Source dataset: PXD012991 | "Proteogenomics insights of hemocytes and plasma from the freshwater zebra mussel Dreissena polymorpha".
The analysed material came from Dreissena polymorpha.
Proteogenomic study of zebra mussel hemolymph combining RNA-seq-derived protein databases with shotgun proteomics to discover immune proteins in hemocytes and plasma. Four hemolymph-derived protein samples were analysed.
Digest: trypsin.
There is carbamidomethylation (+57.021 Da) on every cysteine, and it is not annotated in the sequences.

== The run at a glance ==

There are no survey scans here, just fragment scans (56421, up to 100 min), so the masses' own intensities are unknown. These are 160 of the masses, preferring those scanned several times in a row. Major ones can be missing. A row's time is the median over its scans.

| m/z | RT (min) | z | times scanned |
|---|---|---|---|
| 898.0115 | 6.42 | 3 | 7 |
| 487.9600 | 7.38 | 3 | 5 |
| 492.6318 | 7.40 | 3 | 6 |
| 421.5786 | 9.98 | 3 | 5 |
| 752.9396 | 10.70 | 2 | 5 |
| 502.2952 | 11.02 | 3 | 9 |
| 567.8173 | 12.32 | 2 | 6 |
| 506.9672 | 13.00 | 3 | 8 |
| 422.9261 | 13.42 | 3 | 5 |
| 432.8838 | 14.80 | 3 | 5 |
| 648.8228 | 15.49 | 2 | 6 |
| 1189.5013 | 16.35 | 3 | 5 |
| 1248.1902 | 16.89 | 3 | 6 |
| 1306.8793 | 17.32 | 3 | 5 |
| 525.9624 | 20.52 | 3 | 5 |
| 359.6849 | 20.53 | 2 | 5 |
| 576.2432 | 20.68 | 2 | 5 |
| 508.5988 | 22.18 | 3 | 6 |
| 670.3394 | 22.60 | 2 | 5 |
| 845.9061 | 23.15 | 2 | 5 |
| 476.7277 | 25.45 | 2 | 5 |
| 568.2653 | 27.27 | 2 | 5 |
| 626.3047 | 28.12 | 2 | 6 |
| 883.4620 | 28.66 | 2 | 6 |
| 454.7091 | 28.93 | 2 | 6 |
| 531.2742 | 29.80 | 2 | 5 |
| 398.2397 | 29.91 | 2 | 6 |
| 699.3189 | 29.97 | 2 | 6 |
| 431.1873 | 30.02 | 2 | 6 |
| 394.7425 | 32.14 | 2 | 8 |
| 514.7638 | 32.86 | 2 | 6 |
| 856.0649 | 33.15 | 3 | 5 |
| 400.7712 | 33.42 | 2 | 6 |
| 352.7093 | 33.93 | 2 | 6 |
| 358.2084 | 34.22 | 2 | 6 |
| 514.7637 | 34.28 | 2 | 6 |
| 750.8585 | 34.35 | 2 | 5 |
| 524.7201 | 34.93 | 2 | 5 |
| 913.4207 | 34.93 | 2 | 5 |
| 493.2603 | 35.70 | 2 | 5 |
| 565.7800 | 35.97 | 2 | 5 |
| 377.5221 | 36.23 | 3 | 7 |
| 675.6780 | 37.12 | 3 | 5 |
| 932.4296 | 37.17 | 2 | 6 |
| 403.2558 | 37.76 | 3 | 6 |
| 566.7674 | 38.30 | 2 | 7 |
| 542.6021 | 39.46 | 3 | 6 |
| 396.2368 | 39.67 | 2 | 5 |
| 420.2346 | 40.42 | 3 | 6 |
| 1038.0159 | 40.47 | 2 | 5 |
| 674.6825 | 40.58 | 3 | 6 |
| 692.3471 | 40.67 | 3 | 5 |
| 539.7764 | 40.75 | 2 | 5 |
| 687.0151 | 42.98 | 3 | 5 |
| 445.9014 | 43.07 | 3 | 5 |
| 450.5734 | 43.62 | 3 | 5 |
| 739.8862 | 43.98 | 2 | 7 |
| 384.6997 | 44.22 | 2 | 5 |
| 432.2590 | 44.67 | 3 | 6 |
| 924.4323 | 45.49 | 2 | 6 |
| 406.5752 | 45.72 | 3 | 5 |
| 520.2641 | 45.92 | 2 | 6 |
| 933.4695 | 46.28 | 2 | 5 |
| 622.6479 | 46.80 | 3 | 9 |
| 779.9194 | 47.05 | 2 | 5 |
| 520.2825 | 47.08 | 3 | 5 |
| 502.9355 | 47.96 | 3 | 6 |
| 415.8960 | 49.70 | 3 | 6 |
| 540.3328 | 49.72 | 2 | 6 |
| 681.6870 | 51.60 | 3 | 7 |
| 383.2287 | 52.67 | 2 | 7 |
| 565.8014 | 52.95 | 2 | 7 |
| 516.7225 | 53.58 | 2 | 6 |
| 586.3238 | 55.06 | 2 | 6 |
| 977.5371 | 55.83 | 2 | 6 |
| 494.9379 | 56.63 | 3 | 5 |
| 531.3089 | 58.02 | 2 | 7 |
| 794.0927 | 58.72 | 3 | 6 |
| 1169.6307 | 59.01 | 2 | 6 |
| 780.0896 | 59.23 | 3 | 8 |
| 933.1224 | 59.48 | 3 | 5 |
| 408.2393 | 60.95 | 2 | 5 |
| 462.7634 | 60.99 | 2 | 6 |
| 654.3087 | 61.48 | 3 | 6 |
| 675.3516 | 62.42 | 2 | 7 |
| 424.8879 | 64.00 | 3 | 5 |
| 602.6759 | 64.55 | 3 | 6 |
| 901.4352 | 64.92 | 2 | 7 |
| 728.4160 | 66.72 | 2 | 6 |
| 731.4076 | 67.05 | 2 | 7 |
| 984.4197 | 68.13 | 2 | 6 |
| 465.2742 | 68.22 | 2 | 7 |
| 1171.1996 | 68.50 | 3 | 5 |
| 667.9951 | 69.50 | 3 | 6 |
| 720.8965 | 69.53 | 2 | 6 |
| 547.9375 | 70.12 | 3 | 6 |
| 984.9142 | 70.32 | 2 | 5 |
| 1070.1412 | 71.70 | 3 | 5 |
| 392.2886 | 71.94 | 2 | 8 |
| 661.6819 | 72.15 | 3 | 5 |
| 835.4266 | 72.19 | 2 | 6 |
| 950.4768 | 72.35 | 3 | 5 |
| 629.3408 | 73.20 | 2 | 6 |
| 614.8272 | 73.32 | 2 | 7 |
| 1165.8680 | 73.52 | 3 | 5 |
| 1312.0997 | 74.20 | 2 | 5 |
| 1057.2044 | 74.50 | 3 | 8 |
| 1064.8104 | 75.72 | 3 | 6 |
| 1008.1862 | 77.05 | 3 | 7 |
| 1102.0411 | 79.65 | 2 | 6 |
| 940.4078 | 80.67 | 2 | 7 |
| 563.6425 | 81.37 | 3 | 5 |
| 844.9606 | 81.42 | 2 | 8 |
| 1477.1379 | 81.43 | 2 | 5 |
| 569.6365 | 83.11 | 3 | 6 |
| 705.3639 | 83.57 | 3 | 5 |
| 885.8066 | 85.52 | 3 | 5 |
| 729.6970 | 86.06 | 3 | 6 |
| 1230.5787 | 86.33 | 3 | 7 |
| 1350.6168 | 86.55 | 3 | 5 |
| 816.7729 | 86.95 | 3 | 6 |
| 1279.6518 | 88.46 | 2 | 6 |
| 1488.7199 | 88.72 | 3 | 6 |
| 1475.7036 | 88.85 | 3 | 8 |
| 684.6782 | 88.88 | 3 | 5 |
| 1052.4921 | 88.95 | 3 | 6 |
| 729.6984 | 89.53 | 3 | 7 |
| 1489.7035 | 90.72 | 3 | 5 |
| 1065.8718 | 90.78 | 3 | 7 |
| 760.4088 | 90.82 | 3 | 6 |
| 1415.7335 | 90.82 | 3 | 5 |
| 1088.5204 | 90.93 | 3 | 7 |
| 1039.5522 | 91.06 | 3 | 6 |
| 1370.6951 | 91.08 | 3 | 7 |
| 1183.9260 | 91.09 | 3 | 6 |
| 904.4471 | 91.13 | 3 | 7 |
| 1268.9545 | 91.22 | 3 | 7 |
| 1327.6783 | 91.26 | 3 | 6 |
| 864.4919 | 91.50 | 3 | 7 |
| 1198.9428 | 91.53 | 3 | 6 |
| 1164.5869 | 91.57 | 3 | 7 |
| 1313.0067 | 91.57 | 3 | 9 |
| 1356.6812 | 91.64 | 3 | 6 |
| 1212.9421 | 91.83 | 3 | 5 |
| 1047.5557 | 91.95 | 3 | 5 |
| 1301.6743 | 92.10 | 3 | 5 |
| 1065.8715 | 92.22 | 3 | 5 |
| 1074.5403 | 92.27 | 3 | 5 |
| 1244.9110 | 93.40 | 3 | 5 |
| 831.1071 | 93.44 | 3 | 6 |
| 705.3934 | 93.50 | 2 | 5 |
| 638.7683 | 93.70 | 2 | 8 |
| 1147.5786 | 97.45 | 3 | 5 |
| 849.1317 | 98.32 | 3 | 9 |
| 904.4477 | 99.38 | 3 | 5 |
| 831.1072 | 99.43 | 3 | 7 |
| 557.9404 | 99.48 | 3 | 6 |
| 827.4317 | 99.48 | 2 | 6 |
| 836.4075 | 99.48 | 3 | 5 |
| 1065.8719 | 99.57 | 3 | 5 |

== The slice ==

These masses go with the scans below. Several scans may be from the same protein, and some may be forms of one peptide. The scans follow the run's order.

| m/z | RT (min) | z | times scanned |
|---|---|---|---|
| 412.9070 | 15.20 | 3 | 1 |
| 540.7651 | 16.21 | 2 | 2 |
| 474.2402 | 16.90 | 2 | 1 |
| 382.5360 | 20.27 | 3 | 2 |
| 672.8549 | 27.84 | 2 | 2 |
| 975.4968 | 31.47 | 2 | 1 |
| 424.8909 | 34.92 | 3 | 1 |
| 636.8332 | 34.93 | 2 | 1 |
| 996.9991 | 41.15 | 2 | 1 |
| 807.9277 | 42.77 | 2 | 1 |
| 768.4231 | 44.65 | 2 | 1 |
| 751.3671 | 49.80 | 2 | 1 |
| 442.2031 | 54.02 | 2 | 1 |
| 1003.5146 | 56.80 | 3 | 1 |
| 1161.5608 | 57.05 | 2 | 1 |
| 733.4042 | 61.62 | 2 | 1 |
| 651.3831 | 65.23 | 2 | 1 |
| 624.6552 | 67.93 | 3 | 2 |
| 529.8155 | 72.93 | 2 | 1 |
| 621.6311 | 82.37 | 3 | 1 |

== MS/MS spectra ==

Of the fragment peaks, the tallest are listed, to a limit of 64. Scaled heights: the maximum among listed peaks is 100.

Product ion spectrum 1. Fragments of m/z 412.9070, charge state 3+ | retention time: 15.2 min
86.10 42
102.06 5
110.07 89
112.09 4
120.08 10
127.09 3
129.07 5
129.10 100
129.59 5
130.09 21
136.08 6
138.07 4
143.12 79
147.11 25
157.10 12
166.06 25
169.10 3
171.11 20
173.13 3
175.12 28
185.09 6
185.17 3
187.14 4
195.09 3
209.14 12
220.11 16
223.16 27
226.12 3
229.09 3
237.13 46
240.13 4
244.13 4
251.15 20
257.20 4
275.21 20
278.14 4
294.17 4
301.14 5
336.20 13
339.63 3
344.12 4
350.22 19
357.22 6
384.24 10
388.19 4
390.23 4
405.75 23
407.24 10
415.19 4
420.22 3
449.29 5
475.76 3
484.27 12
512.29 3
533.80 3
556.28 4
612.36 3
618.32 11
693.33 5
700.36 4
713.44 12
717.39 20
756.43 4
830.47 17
Assignment: AVVHIVNNDKK [secure]
Protein: Coatomer subunit delta (DPMN_076445, A0A9D3YJ31)
Peak identities: 147.11 -> y1 | 275.21 -> y2 | 390.23 -> y3 | 618.32 -> y5 | 717.39 -> y6 | 830.47 -> y7 | 484.27 -> y8²⁺ | 533.80 -> y9²⁺ | 171.11 -> b2 | 407.24 -> b4 | 129.10 -> y1-H2O | 130.09 -> y1-NH3 | 257.20 -> y2-H2O | 129.59 -> y2-NH3²⁺ | 244.13 -> y4-NH3²⁺ | 700.36 -> y6-NH3 | 475.76 -> y8-NH3²⁺ | 143.12 -> a2 | 209.14 -> int(VH-CO) | 223.16 -> int(HI-CO) | 229.09 -> int(NN) | 237.13 -> int(VH) | 251.15 -> int(HI) | 336.20 -> int(VVH) | 344.12 -> int(NND) | 350.22 -> int(VHI) | 449.29 -> int(VVHI) | 86.10 -> Imm-L/I | 110.07 -> Imm-H

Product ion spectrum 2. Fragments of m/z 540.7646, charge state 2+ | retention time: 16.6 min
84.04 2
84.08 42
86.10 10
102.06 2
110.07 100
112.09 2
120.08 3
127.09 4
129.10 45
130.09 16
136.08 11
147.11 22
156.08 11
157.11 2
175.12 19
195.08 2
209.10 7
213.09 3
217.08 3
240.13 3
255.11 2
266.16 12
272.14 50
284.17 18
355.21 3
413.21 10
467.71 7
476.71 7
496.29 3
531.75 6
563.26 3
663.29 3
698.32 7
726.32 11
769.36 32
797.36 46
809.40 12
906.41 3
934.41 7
Assignment: RN(+0.98)GFSYAHK [secure]
Protein: Actin-modulator (DPMN_004108, A0A9D4RVD9)
Peak identities: 147.11 -> y1 | 284.17 -> y2 | 355.21 -> y3 | 809.40 -> y7 | 272.14 -> b2 | 563.26 -> b5 | 726.32 -> b6 | 797.36 -> b7 | 934.41 -> b8 | 467.71 -> b8²⁺ | 129.10 -> y1-H2O | 130.09 -> y1-NH3 | 266.16 -> y2-H2O | 906.41 -> y8-H2O | 255.11 -> b2-NH3 | 698.32 -> a6 | 769.36 -> a7 | 531.75 -> parent-H2O²⁺ | 209.10 -> int(AH) | 84.08 -> Imm-K-NH3 | 110.07 -> Imm-H | 112.09 -> Imm-R-NH3 | 120.08 -> Imm-F | 136.08 -> Imm-Y

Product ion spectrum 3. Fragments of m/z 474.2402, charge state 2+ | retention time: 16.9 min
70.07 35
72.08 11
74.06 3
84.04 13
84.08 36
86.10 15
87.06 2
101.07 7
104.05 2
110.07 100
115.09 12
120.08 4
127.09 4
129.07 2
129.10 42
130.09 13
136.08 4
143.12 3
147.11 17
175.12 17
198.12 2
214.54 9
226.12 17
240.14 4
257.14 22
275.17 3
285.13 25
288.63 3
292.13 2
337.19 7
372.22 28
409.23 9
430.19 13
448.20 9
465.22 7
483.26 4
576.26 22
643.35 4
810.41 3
Assignment: HFYQPQK [secure]
Protein: Phosphoglucomutase (DPMN_117174, A0A9D4KQ52)
Peak identities: 147.11 -> y1 | 275.17 -> y2 | 372.22 -> y3 | 810.41 -> y6 | 285.13 -> b2 | 448.20 -> b3 | 576.26 -> b4 | 288.63 -> b4²⁺ | 129.10 -> y1-H2O | 130.09 -> y1-NH3 | 483.26 -> y4-NH3 | 430.19 -> b3-H2O | 257.14 -> a2 | 198.12 -> int(QP-CO) | 226.12 -> int(QP) | 292.13 -> int(YQ) | 70.07 -> Imm-P | 84.04 -> Imm-Q-NH3 | 84.08 -> Imm-K-NH3 | 101.07 -> Imm-Q | 110.07 -> Imm-H | 120.08 -> Imm-F | 136.08 -> Imm-Y

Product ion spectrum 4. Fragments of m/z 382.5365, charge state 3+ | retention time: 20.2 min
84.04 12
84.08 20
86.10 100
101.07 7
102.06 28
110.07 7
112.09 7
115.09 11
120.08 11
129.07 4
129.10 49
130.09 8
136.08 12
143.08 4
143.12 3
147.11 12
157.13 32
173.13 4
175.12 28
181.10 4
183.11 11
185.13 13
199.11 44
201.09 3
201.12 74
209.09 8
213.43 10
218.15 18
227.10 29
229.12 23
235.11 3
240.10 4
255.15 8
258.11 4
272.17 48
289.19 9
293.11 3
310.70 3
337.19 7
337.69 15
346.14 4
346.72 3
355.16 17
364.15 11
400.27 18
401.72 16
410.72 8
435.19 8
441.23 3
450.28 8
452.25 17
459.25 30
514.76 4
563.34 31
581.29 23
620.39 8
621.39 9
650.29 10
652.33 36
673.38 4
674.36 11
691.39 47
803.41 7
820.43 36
Assignment: VEPEQYKPR [secure]
Protein: Actin-modulator (DPMN_004108, A0A9D4RVD9)
Peak identities: 175.12 -> y1 | 272.17 -> y2 | 400.27 -> y3 | 691.39 -> y5 | 820.43 -> y6 | 410.72 -> y6²⁺ | 459.25 -> y7²⁺ | 229.12 -> b2 | 255.15 -> y2-NH3 | 674.36 -> y5-NH3 | 337.69 -> y5-NH3²⁺ | 803.41 -> y6-NH3 | 401.72 -> y6-H2O²⁺ | 514.76 -> y8-H2O²⁺ | 201.12 -> a2 | 355.16 -> int(PEQ) | 84.04 -> Imm-E-H2O | 84.08 -> Imm-K-NH3 | 101.07 -> Imm-Q | 102.06 -> Imm-E | 112.09 -> Imm-R-NH3 | 136.08 -> Imm-Y

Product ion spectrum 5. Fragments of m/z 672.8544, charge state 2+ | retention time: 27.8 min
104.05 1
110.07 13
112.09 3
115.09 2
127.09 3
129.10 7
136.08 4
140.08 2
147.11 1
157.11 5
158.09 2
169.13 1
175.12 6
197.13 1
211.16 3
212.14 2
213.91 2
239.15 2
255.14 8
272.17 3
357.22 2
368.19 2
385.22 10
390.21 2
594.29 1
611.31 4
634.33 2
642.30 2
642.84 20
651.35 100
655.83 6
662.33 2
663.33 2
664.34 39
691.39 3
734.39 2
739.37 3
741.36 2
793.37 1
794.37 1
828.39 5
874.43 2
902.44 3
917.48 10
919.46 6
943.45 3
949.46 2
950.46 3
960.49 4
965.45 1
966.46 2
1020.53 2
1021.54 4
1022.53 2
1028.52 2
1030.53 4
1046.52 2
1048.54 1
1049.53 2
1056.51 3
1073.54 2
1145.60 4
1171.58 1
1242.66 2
Assignment: RVEPEQYK(+43.01)PR [probable]
Protein: Actin-modulator (DPMN_004108, A0A9D4RVD9)
Peak identities: 175.12 -> y1 | 272.17 -> y2 | 734.39 -> y5 | 960.49 -> y7 | 385.22 -> b3 | 611.31 -> b5 | 739.37 -> b6 | 902.44 -> b7 | 1073.54 -> b8 | 157.11 -> y1-H2O | 158.09 -> y1-NH3 | 255.14 -> y2-NH3 | 1171.58 -> y9-NH3 | 239.15 -> b2-NH3 | 368.19 -> b3-NH3 | 1056.51 -> b8-NH3 | 357.22 -> a3 | 664.34 -> parent-NH3²⁺ | 112.09 -> Imm-R-NH3 | 136.08 -> Imm-Y

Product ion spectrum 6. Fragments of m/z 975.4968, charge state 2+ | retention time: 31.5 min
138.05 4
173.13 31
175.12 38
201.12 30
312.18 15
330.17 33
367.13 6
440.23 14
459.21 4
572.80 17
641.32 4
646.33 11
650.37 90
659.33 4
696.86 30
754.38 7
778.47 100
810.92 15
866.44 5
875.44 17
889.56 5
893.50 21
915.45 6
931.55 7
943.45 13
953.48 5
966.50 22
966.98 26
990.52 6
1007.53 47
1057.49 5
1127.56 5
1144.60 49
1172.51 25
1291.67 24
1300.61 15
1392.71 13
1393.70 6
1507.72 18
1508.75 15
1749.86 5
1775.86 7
Assignment: TVELDTFHNDKPIQHR [secure]
Protein: Actin-modulator (DPMN_004108, A0A9D4RVD9)
Peak identities: 175.12 -> y1 | 312.18 -> y2 | 440.23 -> y3 | 650.37 -> y5 | 778.47 -> y6 | 893.50 -> y7 | 1007.53 -> y8 | 1144.60 -> y9 | 572.80 -> y9²⁺ | 1291.67 -> y10 | 646.33 -> y10²⁺ | 1392.71 -> y11 | 696.86 -> y11²⁺ | 1507.72 -> y12 | 754.38 -> y12²⁺ | 810.92 -> y13²⁺ | 1749.86 -> y14 | 875.44 -> y14²⁺ | 201.12 -> b2 | 330.17 -> b3 | 659.33 -> b6 | 943.45 -> b8 | 1057.49 -> b9 | 1172.51 -> b10 | 1300.61 -> b11 | 1775.86 -> b15 | 990.52 -> y8-NH3 | 1127.56 -> y9-NH3 | 866.44 -> y14-H2O²⁺ | 641.32 -> b6-H2O | 173.13 -> a2 | 966.50 -> parent-H2O²⁺ | 966.98 -> parent-NH3²⁺ | 367.13 -> int(HND)

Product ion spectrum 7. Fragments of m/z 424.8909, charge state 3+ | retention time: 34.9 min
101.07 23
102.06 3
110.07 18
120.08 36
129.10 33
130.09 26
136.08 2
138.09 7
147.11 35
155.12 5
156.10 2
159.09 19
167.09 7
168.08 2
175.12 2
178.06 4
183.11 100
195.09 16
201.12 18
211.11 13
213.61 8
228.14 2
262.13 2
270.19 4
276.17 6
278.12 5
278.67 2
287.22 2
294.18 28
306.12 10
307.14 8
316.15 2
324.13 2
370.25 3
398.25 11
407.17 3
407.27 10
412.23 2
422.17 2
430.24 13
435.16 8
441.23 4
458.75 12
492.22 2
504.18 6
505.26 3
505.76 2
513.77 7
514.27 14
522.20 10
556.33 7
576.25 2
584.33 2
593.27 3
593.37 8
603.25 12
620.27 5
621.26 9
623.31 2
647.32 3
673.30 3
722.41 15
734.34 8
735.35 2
Assignment: EVQGHESVLFK [secure]
Protein: Actin-modulator (DPMN_004108, A0A9D4RVD9)
Peak identities: 147.11 -> y1 | 294.18 -> y2 | 407.27 -> y3 | 593.37 -> y5 | 722.41 -> y6 | 430.24 -> y7²⁺ | 458.75 -> y8²⁺ | 129.10 -> y1-H2O | 130.09 -> y1-NH3 | 276.17 -> y2-H2O | 513.77 -> y9-H2O²⁺ | 514.27 -> y9-NH3²⁺ | 211.11 -> b2-H2O | 102.06 -> a1 | 201.12 -> a2 | 306.12 -> int(GHE-H2O) | 316.15 -> int(ESV) | 324.13 -> int(GHE) | 101.07 -> Imm-Q | 110.07 -> Imm-H | 120.08 -> Imm-F

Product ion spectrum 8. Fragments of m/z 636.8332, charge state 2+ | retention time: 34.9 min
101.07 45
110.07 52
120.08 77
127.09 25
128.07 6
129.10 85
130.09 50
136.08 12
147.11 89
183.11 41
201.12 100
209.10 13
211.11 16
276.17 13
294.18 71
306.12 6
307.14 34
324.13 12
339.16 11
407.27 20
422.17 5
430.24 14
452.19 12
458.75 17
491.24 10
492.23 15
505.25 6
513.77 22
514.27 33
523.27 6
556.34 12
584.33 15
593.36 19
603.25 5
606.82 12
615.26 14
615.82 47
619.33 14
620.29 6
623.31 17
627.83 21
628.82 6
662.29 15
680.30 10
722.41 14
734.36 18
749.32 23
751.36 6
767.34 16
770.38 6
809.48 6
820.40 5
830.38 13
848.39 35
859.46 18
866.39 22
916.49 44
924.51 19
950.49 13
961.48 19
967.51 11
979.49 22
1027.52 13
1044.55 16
Same neutral mass as scan 7, at another charge and at about the same time. Shared peaks include scan 7's y1, y2, y3, y5, y6, y7²⁺ and y8²⁺.
Assignment: EVQGHESVLFK [secure]
Protein: Actin-modulator (DPMN_004108, A0A9D4RVD9)
Peak identities: 147.11 -> y1 | 294.18 -> y2 | 407.27 -> y3 | 593.36 -> y5 | 722.41 -> y6 | 859.46 -> y7 | 430.24 -> y7²⁺ | 916.49 -> y8 | 458.75 -> y8²⁺ | 1044.55 -> y9 | 680.30 -> b6 | 767.34 -> b7 | 866.39 -> b8 | 979.49 -> b9 | 129.10 -> y1-H2O | 130.09 -> y1-NH3 | 276.17 -> y2-H2O | 1027.52 -> y9-NH3 | 513.77 -> y9-H2O²⁺ | 514.27 -> y9-NH3²⁺ | 211.11 -> b2-H2O | 339.16 -> b3-H2O | 662.29 -> b6-H2O | 749.32 -> b7-H2O | 848.39 -> b8-H2O | 961.48 -> b9-H2O | 201.12 -> a2 | 627.83 -> parent-H2O²⁺ | 306.12 -> int(GHE-H2O) | 324.13 -> int(GHE) | 452.19 -> int(QGHE) | 101.07 -> Imm-Q | 110.07 -> Imm-H | 120.08 -> Imm-F

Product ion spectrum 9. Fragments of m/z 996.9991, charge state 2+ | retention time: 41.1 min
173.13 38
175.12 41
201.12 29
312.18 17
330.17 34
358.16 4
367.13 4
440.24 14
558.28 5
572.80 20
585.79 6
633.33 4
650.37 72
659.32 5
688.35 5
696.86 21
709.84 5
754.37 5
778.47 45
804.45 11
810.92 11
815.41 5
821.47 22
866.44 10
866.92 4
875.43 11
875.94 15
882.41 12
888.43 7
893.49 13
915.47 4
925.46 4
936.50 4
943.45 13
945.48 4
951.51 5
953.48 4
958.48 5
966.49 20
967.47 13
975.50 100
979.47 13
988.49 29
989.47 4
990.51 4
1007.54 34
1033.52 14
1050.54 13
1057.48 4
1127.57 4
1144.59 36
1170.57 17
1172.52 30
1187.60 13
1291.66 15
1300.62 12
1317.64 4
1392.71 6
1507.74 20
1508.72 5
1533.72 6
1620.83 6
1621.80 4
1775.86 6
Assignment: no peptide assigned

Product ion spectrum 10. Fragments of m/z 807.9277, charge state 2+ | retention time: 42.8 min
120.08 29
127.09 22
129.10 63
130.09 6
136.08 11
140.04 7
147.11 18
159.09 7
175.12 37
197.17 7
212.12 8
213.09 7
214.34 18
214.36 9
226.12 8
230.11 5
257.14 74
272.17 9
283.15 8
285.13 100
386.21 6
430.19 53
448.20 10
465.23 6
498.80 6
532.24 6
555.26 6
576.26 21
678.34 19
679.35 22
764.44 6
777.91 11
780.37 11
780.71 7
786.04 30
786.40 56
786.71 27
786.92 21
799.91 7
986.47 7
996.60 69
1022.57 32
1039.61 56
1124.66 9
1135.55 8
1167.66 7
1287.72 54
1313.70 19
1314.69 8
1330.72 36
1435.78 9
Assignment: HFYQPQK(+43.01)NGLIAR [outside chance]
Protein: Phosphoglucomutase (DPMN_117174, A0A9D4KQ52), if the peptide is right
Peak identities: 175.12 -> y1 | 1039.61 -> y9 | 1167.66 -> y10 | 1330.72 -> y11 | 285.13 -> b2 | 448.20 -> b3 | 576.26 -> b4 | 1022.57 -> y9-NH3 | 1313.70 -> y11-NH3 | 430.19 -> b3-H2O | 257.14 -> a2 | 226.12 -> int(QP) | 120.08 -> Imm-F | 136.08 -> Imm-Y

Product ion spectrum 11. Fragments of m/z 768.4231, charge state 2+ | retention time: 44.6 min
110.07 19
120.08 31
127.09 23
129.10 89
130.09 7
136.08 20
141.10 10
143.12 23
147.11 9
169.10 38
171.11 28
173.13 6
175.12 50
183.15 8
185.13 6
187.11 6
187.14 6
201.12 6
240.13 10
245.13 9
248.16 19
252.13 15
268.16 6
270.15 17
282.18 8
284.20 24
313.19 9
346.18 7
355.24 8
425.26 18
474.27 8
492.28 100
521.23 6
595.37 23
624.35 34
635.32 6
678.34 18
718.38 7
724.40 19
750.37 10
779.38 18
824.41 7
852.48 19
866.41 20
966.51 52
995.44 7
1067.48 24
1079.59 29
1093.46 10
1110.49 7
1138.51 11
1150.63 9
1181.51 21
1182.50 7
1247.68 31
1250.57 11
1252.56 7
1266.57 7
Assignment: VSTPAINQEGIHIR as its M+1 isotope [secure]
Protein: Coatomer subunit delta (DPMN_076445, A0A9D3YJ31)
Peak identities: 175.12 -> y1 | 425.26 -> y3 | 595.37 -> y5 | 724.40 -> y6 | 852.48 -> y7 | 966.51 -> y8 | 1079.59 -> y9 | 1150.63 -> y10 | 1247.68 -> y11 | 624.35 -> y11²⁺ | 718.38 -> y13²⁺ | 187.11 -> b2 | 169.10 -> b2-H2O | 270.15 -> b3-H2O | 282.18 -> int(PAI) | 110.07 -> Imm-H

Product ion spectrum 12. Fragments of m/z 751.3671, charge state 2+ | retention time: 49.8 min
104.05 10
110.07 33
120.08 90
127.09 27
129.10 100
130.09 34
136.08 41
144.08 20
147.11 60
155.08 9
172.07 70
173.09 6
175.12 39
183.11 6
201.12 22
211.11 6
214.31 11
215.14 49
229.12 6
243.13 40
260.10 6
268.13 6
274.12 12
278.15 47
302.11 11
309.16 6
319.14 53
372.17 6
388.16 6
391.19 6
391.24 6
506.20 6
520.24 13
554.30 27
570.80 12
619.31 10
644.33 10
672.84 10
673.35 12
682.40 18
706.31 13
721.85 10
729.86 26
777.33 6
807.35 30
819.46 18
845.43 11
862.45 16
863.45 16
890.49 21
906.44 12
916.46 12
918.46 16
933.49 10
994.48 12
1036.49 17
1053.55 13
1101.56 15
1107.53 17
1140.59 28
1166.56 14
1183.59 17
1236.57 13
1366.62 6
Assignment: no peptide assigned

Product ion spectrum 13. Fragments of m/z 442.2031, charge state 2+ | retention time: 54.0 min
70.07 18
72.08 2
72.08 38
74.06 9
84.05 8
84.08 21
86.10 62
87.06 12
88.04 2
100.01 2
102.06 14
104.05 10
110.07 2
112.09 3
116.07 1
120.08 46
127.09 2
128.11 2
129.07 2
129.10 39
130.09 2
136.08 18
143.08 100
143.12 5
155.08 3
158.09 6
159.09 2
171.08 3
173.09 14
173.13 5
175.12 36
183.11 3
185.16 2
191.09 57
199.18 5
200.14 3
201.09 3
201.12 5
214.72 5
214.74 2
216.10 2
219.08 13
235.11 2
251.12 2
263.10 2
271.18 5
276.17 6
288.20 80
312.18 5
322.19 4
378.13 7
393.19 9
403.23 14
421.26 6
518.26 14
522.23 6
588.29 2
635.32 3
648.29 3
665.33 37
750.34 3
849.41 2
Assignment: SMFDDIR [secure]
Protein: Phosphoglucomutase (DPMN_117174, A0A9D4KQ52)
Peak identities: 175.12 -> y1 | 288.20 -> y2 | 403.23 -> y3 | 518.26 -> y4 | 665.33 -> y5 | 219.08 -> b2 | 158.09 -> y1-NH3 | 271.18 -> y2-NH3 | 191.09 -> a2 | 235.11 -> int(FD-CO) | 263.10 -> int(FD) | 378.13 -> int(FDD) | 86.10 -> Imm-L/I | 88.04 -> Imm-D | 104.05 -> Imm-M | 112.09 -> Imm-R-NH3 | 120.08 -> Imm-F

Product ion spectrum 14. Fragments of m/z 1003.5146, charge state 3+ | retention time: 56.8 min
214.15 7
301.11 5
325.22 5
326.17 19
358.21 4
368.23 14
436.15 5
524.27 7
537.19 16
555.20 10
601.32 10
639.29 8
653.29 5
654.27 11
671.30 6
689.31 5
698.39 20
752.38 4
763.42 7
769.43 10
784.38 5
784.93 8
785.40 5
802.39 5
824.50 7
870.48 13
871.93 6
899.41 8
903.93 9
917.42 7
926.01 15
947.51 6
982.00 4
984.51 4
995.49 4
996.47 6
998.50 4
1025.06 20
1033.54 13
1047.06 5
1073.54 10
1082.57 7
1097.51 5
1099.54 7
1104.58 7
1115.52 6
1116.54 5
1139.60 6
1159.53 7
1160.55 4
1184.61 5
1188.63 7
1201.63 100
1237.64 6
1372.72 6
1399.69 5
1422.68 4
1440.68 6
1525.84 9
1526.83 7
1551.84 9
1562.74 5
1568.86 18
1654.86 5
Assignment: QGDSTTVIDPTPVEPVK(+43.01)PAYTAPSRPGGK [probable]
Protein: Coatomer subunit delta (DPMN_076445, A0A9D3YJ31)
Peak identities: 358.21 -> y4 | 698.39 -> y7 | 769.43 -> y8 | 870.48 -> y9 | 1033.54 -> y10 | 1104.58 -> y11 | 1201.63 -> y12 | 601.32 -> y12²⁺ | 1372.72 -> y13 | 1568.86 -> y15 | 784.93 -> y15²⁺ | 947.51 -> y18²⁺ | 301.11 -> b3 | 689.31 -> b7 | 802.39 -> b8 | 917.42 -> b9 | 1115.52 -> b11 | 1440.68 -> b14 | 1184.61 -> y12-NH3 | 1551.84 -> y15-NH3 | 671.30 -> b7-H2O | 784.38 -> b8-H2O | 899.41 -> b9-H2O | 996.47 -> b10-H2O | 1097.51 -> b11-H2O | 1422.68 -> b14-H2O | 326.17 -> int(IDP) | 368.23 -> int(PVK(+43.01)) | 524.27 -> int(PTPVE)

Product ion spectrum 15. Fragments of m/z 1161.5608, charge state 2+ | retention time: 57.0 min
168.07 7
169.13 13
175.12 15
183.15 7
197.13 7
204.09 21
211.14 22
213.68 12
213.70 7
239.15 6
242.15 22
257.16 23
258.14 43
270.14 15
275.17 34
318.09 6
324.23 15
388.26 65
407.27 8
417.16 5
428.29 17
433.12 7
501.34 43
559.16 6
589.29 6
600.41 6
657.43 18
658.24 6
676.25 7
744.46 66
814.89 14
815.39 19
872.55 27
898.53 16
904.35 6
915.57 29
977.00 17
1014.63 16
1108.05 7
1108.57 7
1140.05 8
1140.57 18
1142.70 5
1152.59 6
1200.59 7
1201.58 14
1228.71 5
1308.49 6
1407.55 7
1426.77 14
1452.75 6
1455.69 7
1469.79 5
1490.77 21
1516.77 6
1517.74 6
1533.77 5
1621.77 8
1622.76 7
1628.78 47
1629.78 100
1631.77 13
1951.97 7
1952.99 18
Assignment: VSDDDGSLDM(+15.99)EQVK(+43.01)SGVIIQK [probable]
Protein: Actin-modulator (DPMN_004108, A0A9D4RVD9)
Peak identities: 275.17 -> y2 | 388.26 -> y3 | 501.34 -> y4 | 600.41 -> y5 | 657.43 -> y6 | 744.46 -> y7 | 915.57 -> y8 | 1014.63 -> y9 | 1142.70 -> y10 | 1533.77 -> y13 | 417.16 -> b4 | 676.25 -> b7 | 904.35 -> b9 | 1308.49 -> b12 | 1407.55 -> b13 | 257.16 -> y2-H2O | 258.14 -> y2-NH3 | 898.53 -> y8-NH3 | 1469.79 -> y13-CH4SO | 1516.77 -> y13-NH3 | 658.24 -> b7-H2O | 318.09 -> int(SDD) | 433.12 -> int(SDDD)

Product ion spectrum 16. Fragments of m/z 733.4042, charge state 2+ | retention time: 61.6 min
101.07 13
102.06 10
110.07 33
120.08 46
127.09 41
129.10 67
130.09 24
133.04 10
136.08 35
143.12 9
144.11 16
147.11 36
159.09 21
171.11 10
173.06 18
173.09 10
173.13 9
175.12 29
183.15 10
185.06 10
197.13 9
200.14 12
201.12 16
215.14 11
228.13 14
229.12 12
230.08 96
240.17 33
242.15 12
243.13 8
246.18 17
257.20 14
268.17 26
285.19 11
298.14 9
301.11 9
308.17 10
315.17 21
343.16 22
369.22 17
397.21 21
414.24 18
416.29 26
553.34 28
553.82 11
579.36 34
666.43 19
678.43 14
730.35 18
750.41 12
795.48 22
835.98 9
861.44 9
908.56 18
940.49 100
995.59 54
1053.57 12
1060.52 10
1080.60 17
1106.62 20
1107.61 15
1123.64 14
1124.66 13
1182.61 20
Assignment: DGGLQSLELHGIVK [secure]
Protein: Coatomer subunit delta (DPMN_076445, A0A9D3YJ31)
Peak identities: 147.11 -> y1 | 246.18 -> y2 | 416.29 -> y4 | 553.34 -> y5 | 666.43 -> y6 | 795.48 -> y7 | 908.56 -> y8 | 995.59 -> y9 | 1123.64 -> y10 | 173.06 -> b2 | 230.08 -> b3 | 343.16 -> b4 | 129.10 -> y1-H2O | 130.09 -> y1-NH3 | 1106.62 -> y10-NH3 | 553.82 -> y10-NH3²⁺ | 315.17 -> a4 | 228.13 -> int(GGL) | 308.17 -> int(LHG) | 101.07 -> Imm-Q | 102.06 -> Imm-E | 110.07 -> Imm-H

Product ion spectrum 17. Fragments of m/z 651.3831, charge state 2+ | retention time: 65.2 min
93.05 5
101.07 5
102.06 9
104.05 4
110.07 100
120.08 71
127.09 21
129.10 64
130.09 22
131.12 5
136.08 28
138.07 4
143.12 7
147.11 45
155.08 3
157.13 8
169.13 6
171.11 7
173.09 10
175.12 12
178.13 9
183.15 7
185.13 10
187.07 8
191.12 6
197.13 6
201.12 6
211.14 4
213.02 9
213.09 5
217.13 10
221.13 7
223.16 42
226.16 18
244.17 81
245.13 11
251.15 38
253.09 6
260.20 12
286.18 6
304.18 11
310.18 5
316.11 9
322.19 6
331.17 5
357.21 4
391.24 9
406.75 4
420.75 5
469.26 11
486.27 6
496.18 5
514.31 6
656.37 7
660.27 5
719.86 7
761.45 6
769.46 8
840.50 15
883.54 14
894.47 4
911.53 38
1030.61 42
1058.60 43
Assignment: SRIEGLLAAFPK [secure]
Protein: Coatomer subunit delta (DPMN_076445, A0A9D3YJ31)
Peak identities: 147.11 -> y1 | 244.17 -> y2 | 486.27 -> b4 | 656.37 -> b6 | 769.46 -> b7 | 840.50 -> b8 | 420.75 -> b8²⁺ | 911.53 -> b9 | 1058.60 -> b10 | 129.10 -> y1-H2O | 130.09 -> y1-NH3 | 226.16 -> y2-H2O | 883.54 -> a9 | 1030.61 -> a10 | 102.06 -> Imm-E | 120.08 -> Imm-F

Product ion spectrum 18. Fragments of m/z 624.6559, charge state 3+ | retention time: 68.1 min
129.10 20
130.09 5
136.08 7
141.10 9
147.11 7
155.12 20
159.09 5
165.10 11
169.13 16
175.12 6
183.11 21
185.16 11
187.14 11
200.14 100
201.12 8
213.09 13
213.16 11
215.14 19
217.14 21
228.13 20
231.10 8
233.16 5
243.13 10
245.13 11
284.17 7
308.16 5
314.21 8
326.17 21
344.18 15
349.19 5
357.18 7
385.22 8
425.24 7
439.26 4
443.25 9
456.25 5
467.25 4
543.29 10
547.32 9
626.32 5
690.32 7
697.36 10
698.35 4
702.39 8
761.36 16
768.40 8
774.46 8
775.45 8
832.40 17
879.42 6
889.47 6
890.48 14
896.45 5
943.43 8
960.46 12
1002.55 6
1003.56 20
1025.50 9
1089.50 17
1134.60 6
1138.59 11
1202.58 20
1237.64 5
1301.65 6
Assignment: NIETIVLEQAAM(+15.99)SATHK [secure]
Protein: Actin-modulator (DPMN_004108, A0A9D4RVD9)
Peak identities: 147.11 -> y1 | 284.17 -> y2 | 385.22 -> y3 | 456.25 -> y4 | 543.29 -> y5 | 690.32 -> y6 | 761.36 -> y7 | 832.40 -> y8 | 960.46 -> y9 | 1089.50 -> y10 | 1202.58 -> y11 | 1301.65 -> y12 | 228.13 -> b2 | 357.18 -> b3 | 129.10 -> y1-H2O | 130.09 -> y1-NH3 | 697.36 -> y7-CH4SO | 768.40 -> y8-CH4SO | 896.45 -> y9-CH4SO | 943.43 -> y9-NH3 | 1025.50 -> y10-CH4SO | 1138.59 -> y11-CH4SO | 200.14 -> a2 | 314.21 -> int(TIV) | 326.17 -> int(IET-H2O) | 344.18 -> int(IET) | 443.25 -> int(ETIV)

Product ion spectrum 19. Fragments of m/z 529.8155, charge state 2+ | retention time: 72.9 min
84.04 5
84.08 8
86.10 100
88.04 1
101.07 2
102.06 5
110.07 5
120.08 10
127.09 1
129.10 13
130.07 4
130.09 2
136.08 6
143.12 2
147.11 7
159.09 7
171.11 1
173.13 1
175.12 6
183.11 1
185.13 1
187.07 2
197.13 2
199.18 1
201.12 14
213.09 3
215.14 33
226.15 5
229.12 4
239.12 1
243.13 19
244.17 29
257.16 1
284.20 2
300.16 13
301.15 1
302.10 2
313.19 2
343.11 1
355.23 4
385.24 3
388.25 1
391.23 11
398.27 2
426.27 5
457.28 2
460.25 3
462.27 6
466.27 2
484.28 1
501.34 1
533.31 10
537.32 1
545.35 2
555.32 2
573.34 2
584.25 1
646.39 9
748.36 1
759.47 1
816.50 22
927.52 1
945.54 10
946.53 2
Compared with scan 17, the neutral mass is about 243.14 Da lighter. Recurring here: scan 17's y1 and y2. Moved by the same mass: scan 17's b4 to 243.13 (b2 here).
Assignment: IEGLLAAFPK [secure]
Protein: Coatomer subunit delta (DPMN_076445, A0A9D3YJ31)
Peak identities: 147.11 -> y1 | 244.17 -> y2 | 391.23 -> y3 | 462.27 -> y4 | 533.31 -> y5 | 646.39 -> y6 | 759.47 -> y7 | 816.50 -> y8 | 945.54 -> y9 | 243.13 -> b2 | 300.16 -> b3 | 129.10 -> y1-H2O | 130.09 -> y1-NH3 | 226.15 -> y2-H2O | 215.14 -> a2 | 143.12 -> int(GL-CO) | 171.11 -> int(GL) | 185.13 -> int(LA) | 187.07 -> int(EG) | 284.20 -> int(GLL) | 355.23 -> int(GLLA) | 84.04 -> Imm-E-H2O | 84.08 -> Imm-K-NH3 | 86.10 -> Imm-L/I | 102.06 -> Imm-E | 120.08 -> Imm-F

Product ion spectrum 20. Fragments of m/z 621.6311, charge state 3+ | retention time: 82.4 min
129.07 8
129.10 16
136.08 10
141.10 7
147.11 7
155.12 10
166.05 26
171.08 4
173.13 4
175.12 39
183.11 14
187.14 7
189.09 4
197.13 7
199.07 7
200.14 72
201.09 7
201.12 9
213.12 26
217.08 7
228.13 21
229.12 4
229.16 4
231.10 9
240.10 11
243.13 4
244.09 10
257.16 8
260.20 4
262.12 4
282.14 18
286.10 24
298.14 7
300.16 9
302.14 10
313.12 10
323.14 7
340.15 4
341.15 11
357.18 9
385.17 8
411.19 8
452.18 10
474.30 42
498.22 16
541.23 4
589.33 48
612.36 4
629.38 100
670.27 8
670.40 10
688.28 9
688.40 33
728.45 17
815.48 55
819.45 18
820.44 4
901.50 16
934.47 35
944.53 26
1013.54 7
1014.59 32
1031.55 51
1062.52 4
Assignment: EQTEAELQDMVDSIVR [secure]
Protein: Phosphoglucomutase (DPMN_117174, A0A9D4KQ52)
Peak identities: 175.12 -> y1 | 474.30 -> y4 | 589.33 -> y5 | 688.40 -> y6 | 819.45 -> y7 | 934.47 -> y8 | 1062.52 -> y9 | 688.28 -> b6 | 257.16 -> y2-NH3 | 240.10 -> b2-H2O | 341.15 -> b3-H2O | 541.23 -> b5-H2O | 670.27 -> b6-H2O | 302.14 -> int(TEA) | 357.18 -> int(LQD)

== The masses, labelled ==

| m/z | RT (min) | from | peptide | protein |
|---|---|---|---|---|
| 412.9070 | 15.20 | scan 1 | AVVHIVNNDKK | Coatomer subunit delta (A0A9D3YJ31) |
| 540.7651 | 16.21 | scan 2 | RN(+0.98)GFSYAHK | Actin-modulator (A0A9D4RVD9) |
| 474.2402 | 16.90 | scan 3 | HFYQPQK | Phosphoglucomutase (A0A9D4KQ52) |
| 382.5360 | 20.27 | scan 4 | VEPEQYKPR | Actin-modulator (A0A9D4RVD9) |
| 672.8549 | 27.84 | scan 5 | RVEPEQYK(+43.01)PR | Actin-modulator (A0A9D4RVD9) |
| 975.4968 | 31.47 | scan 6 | TVELDTFHNDKPIQHR | Actin-modulator (A0A9D4RVD9) |
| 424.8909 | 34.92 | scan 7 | EVQGHESVLFK | Actin-modulator (A0A9D4RVD9) |
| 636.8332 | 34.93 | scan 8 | EVQGHESVLFK | Actin-modulator (A0A9D4RVD9) |
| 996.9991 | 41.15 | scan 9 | unknown | - |
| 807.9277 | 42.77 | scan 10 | HFYQPQK(+43.01)NGLIAR (only a guess) | Phosphoglucomutase (A0A9D4KQ52), if the peptide is right |
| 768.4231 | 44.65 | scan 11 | VSTPAINQEGIHIR as its M+1 isotope | Coatomer subunit delta (A0A9D3YJ31) |
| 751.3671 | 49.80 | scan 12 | unknown | - |
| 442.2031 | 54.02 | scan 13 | SMFDDIR | Phosphoglucomutase (A0A9D4KQ52) |
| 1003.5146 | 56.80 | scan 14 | QGDSTTVIDPTPVEPVK(+43.01)PAYTAPSRPGGK | Coatomer subunit delta (A0A9D3YJ31) |
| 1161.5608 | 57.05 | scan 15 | VSDDDGSLDM(+15.99)EQVK(+43.01)SGVIIQK | Actin-modulator (A0A9D4RVD9) |
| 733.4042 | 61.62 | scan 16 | DGGLQSLELHGIVK | Coatomer subunit delta (A0A9D3YJ31) |
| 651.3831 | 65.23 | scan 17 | SRIEGLLAAFPK | Coatomer subunit delta (A0A9D3YJ31) |
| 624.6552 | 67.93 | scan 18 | NIETIVLEQAAM(+15.99)SATHK | Actin-modulator (A0A9D4RVD9) |
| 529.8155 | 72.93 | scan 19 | IEGLLAAFPK | Coatomer subunit delta (A0A9D3YJ31) |
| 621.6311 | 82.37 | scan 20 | EQTEAELQDMVDSIVR | Phosphoglucomutase (A0A9D4KQ52) |

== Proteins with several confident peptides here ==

- Scans 1, 11, 14, 16, 17 and 19: 6 peptides of Coatomer subunit delta (DPMN_076445, A0A9D3YJ31). These scans cover residues 4-15, 178-206, 247-260, 272-285 and 296-306 of its 494 residues.
- Scans 2, 4, 5, 6, 7, 8, 15 and 18: 7 peptides of Actin-modulator (DPMN_004108, A0A9D4RVD9). These scans cover residues 164-190, 209-218, 285-301, 329-349 and 379-387 of its 419 residues.
- Scans 3, 13 and 20: 3 peptides of Phosphoglucomutase (DPMN_117174, A0A9D4KQ52). These scans cover residues 551-557 and 642-664 of its 672 residues. Scan 10 may belong here too.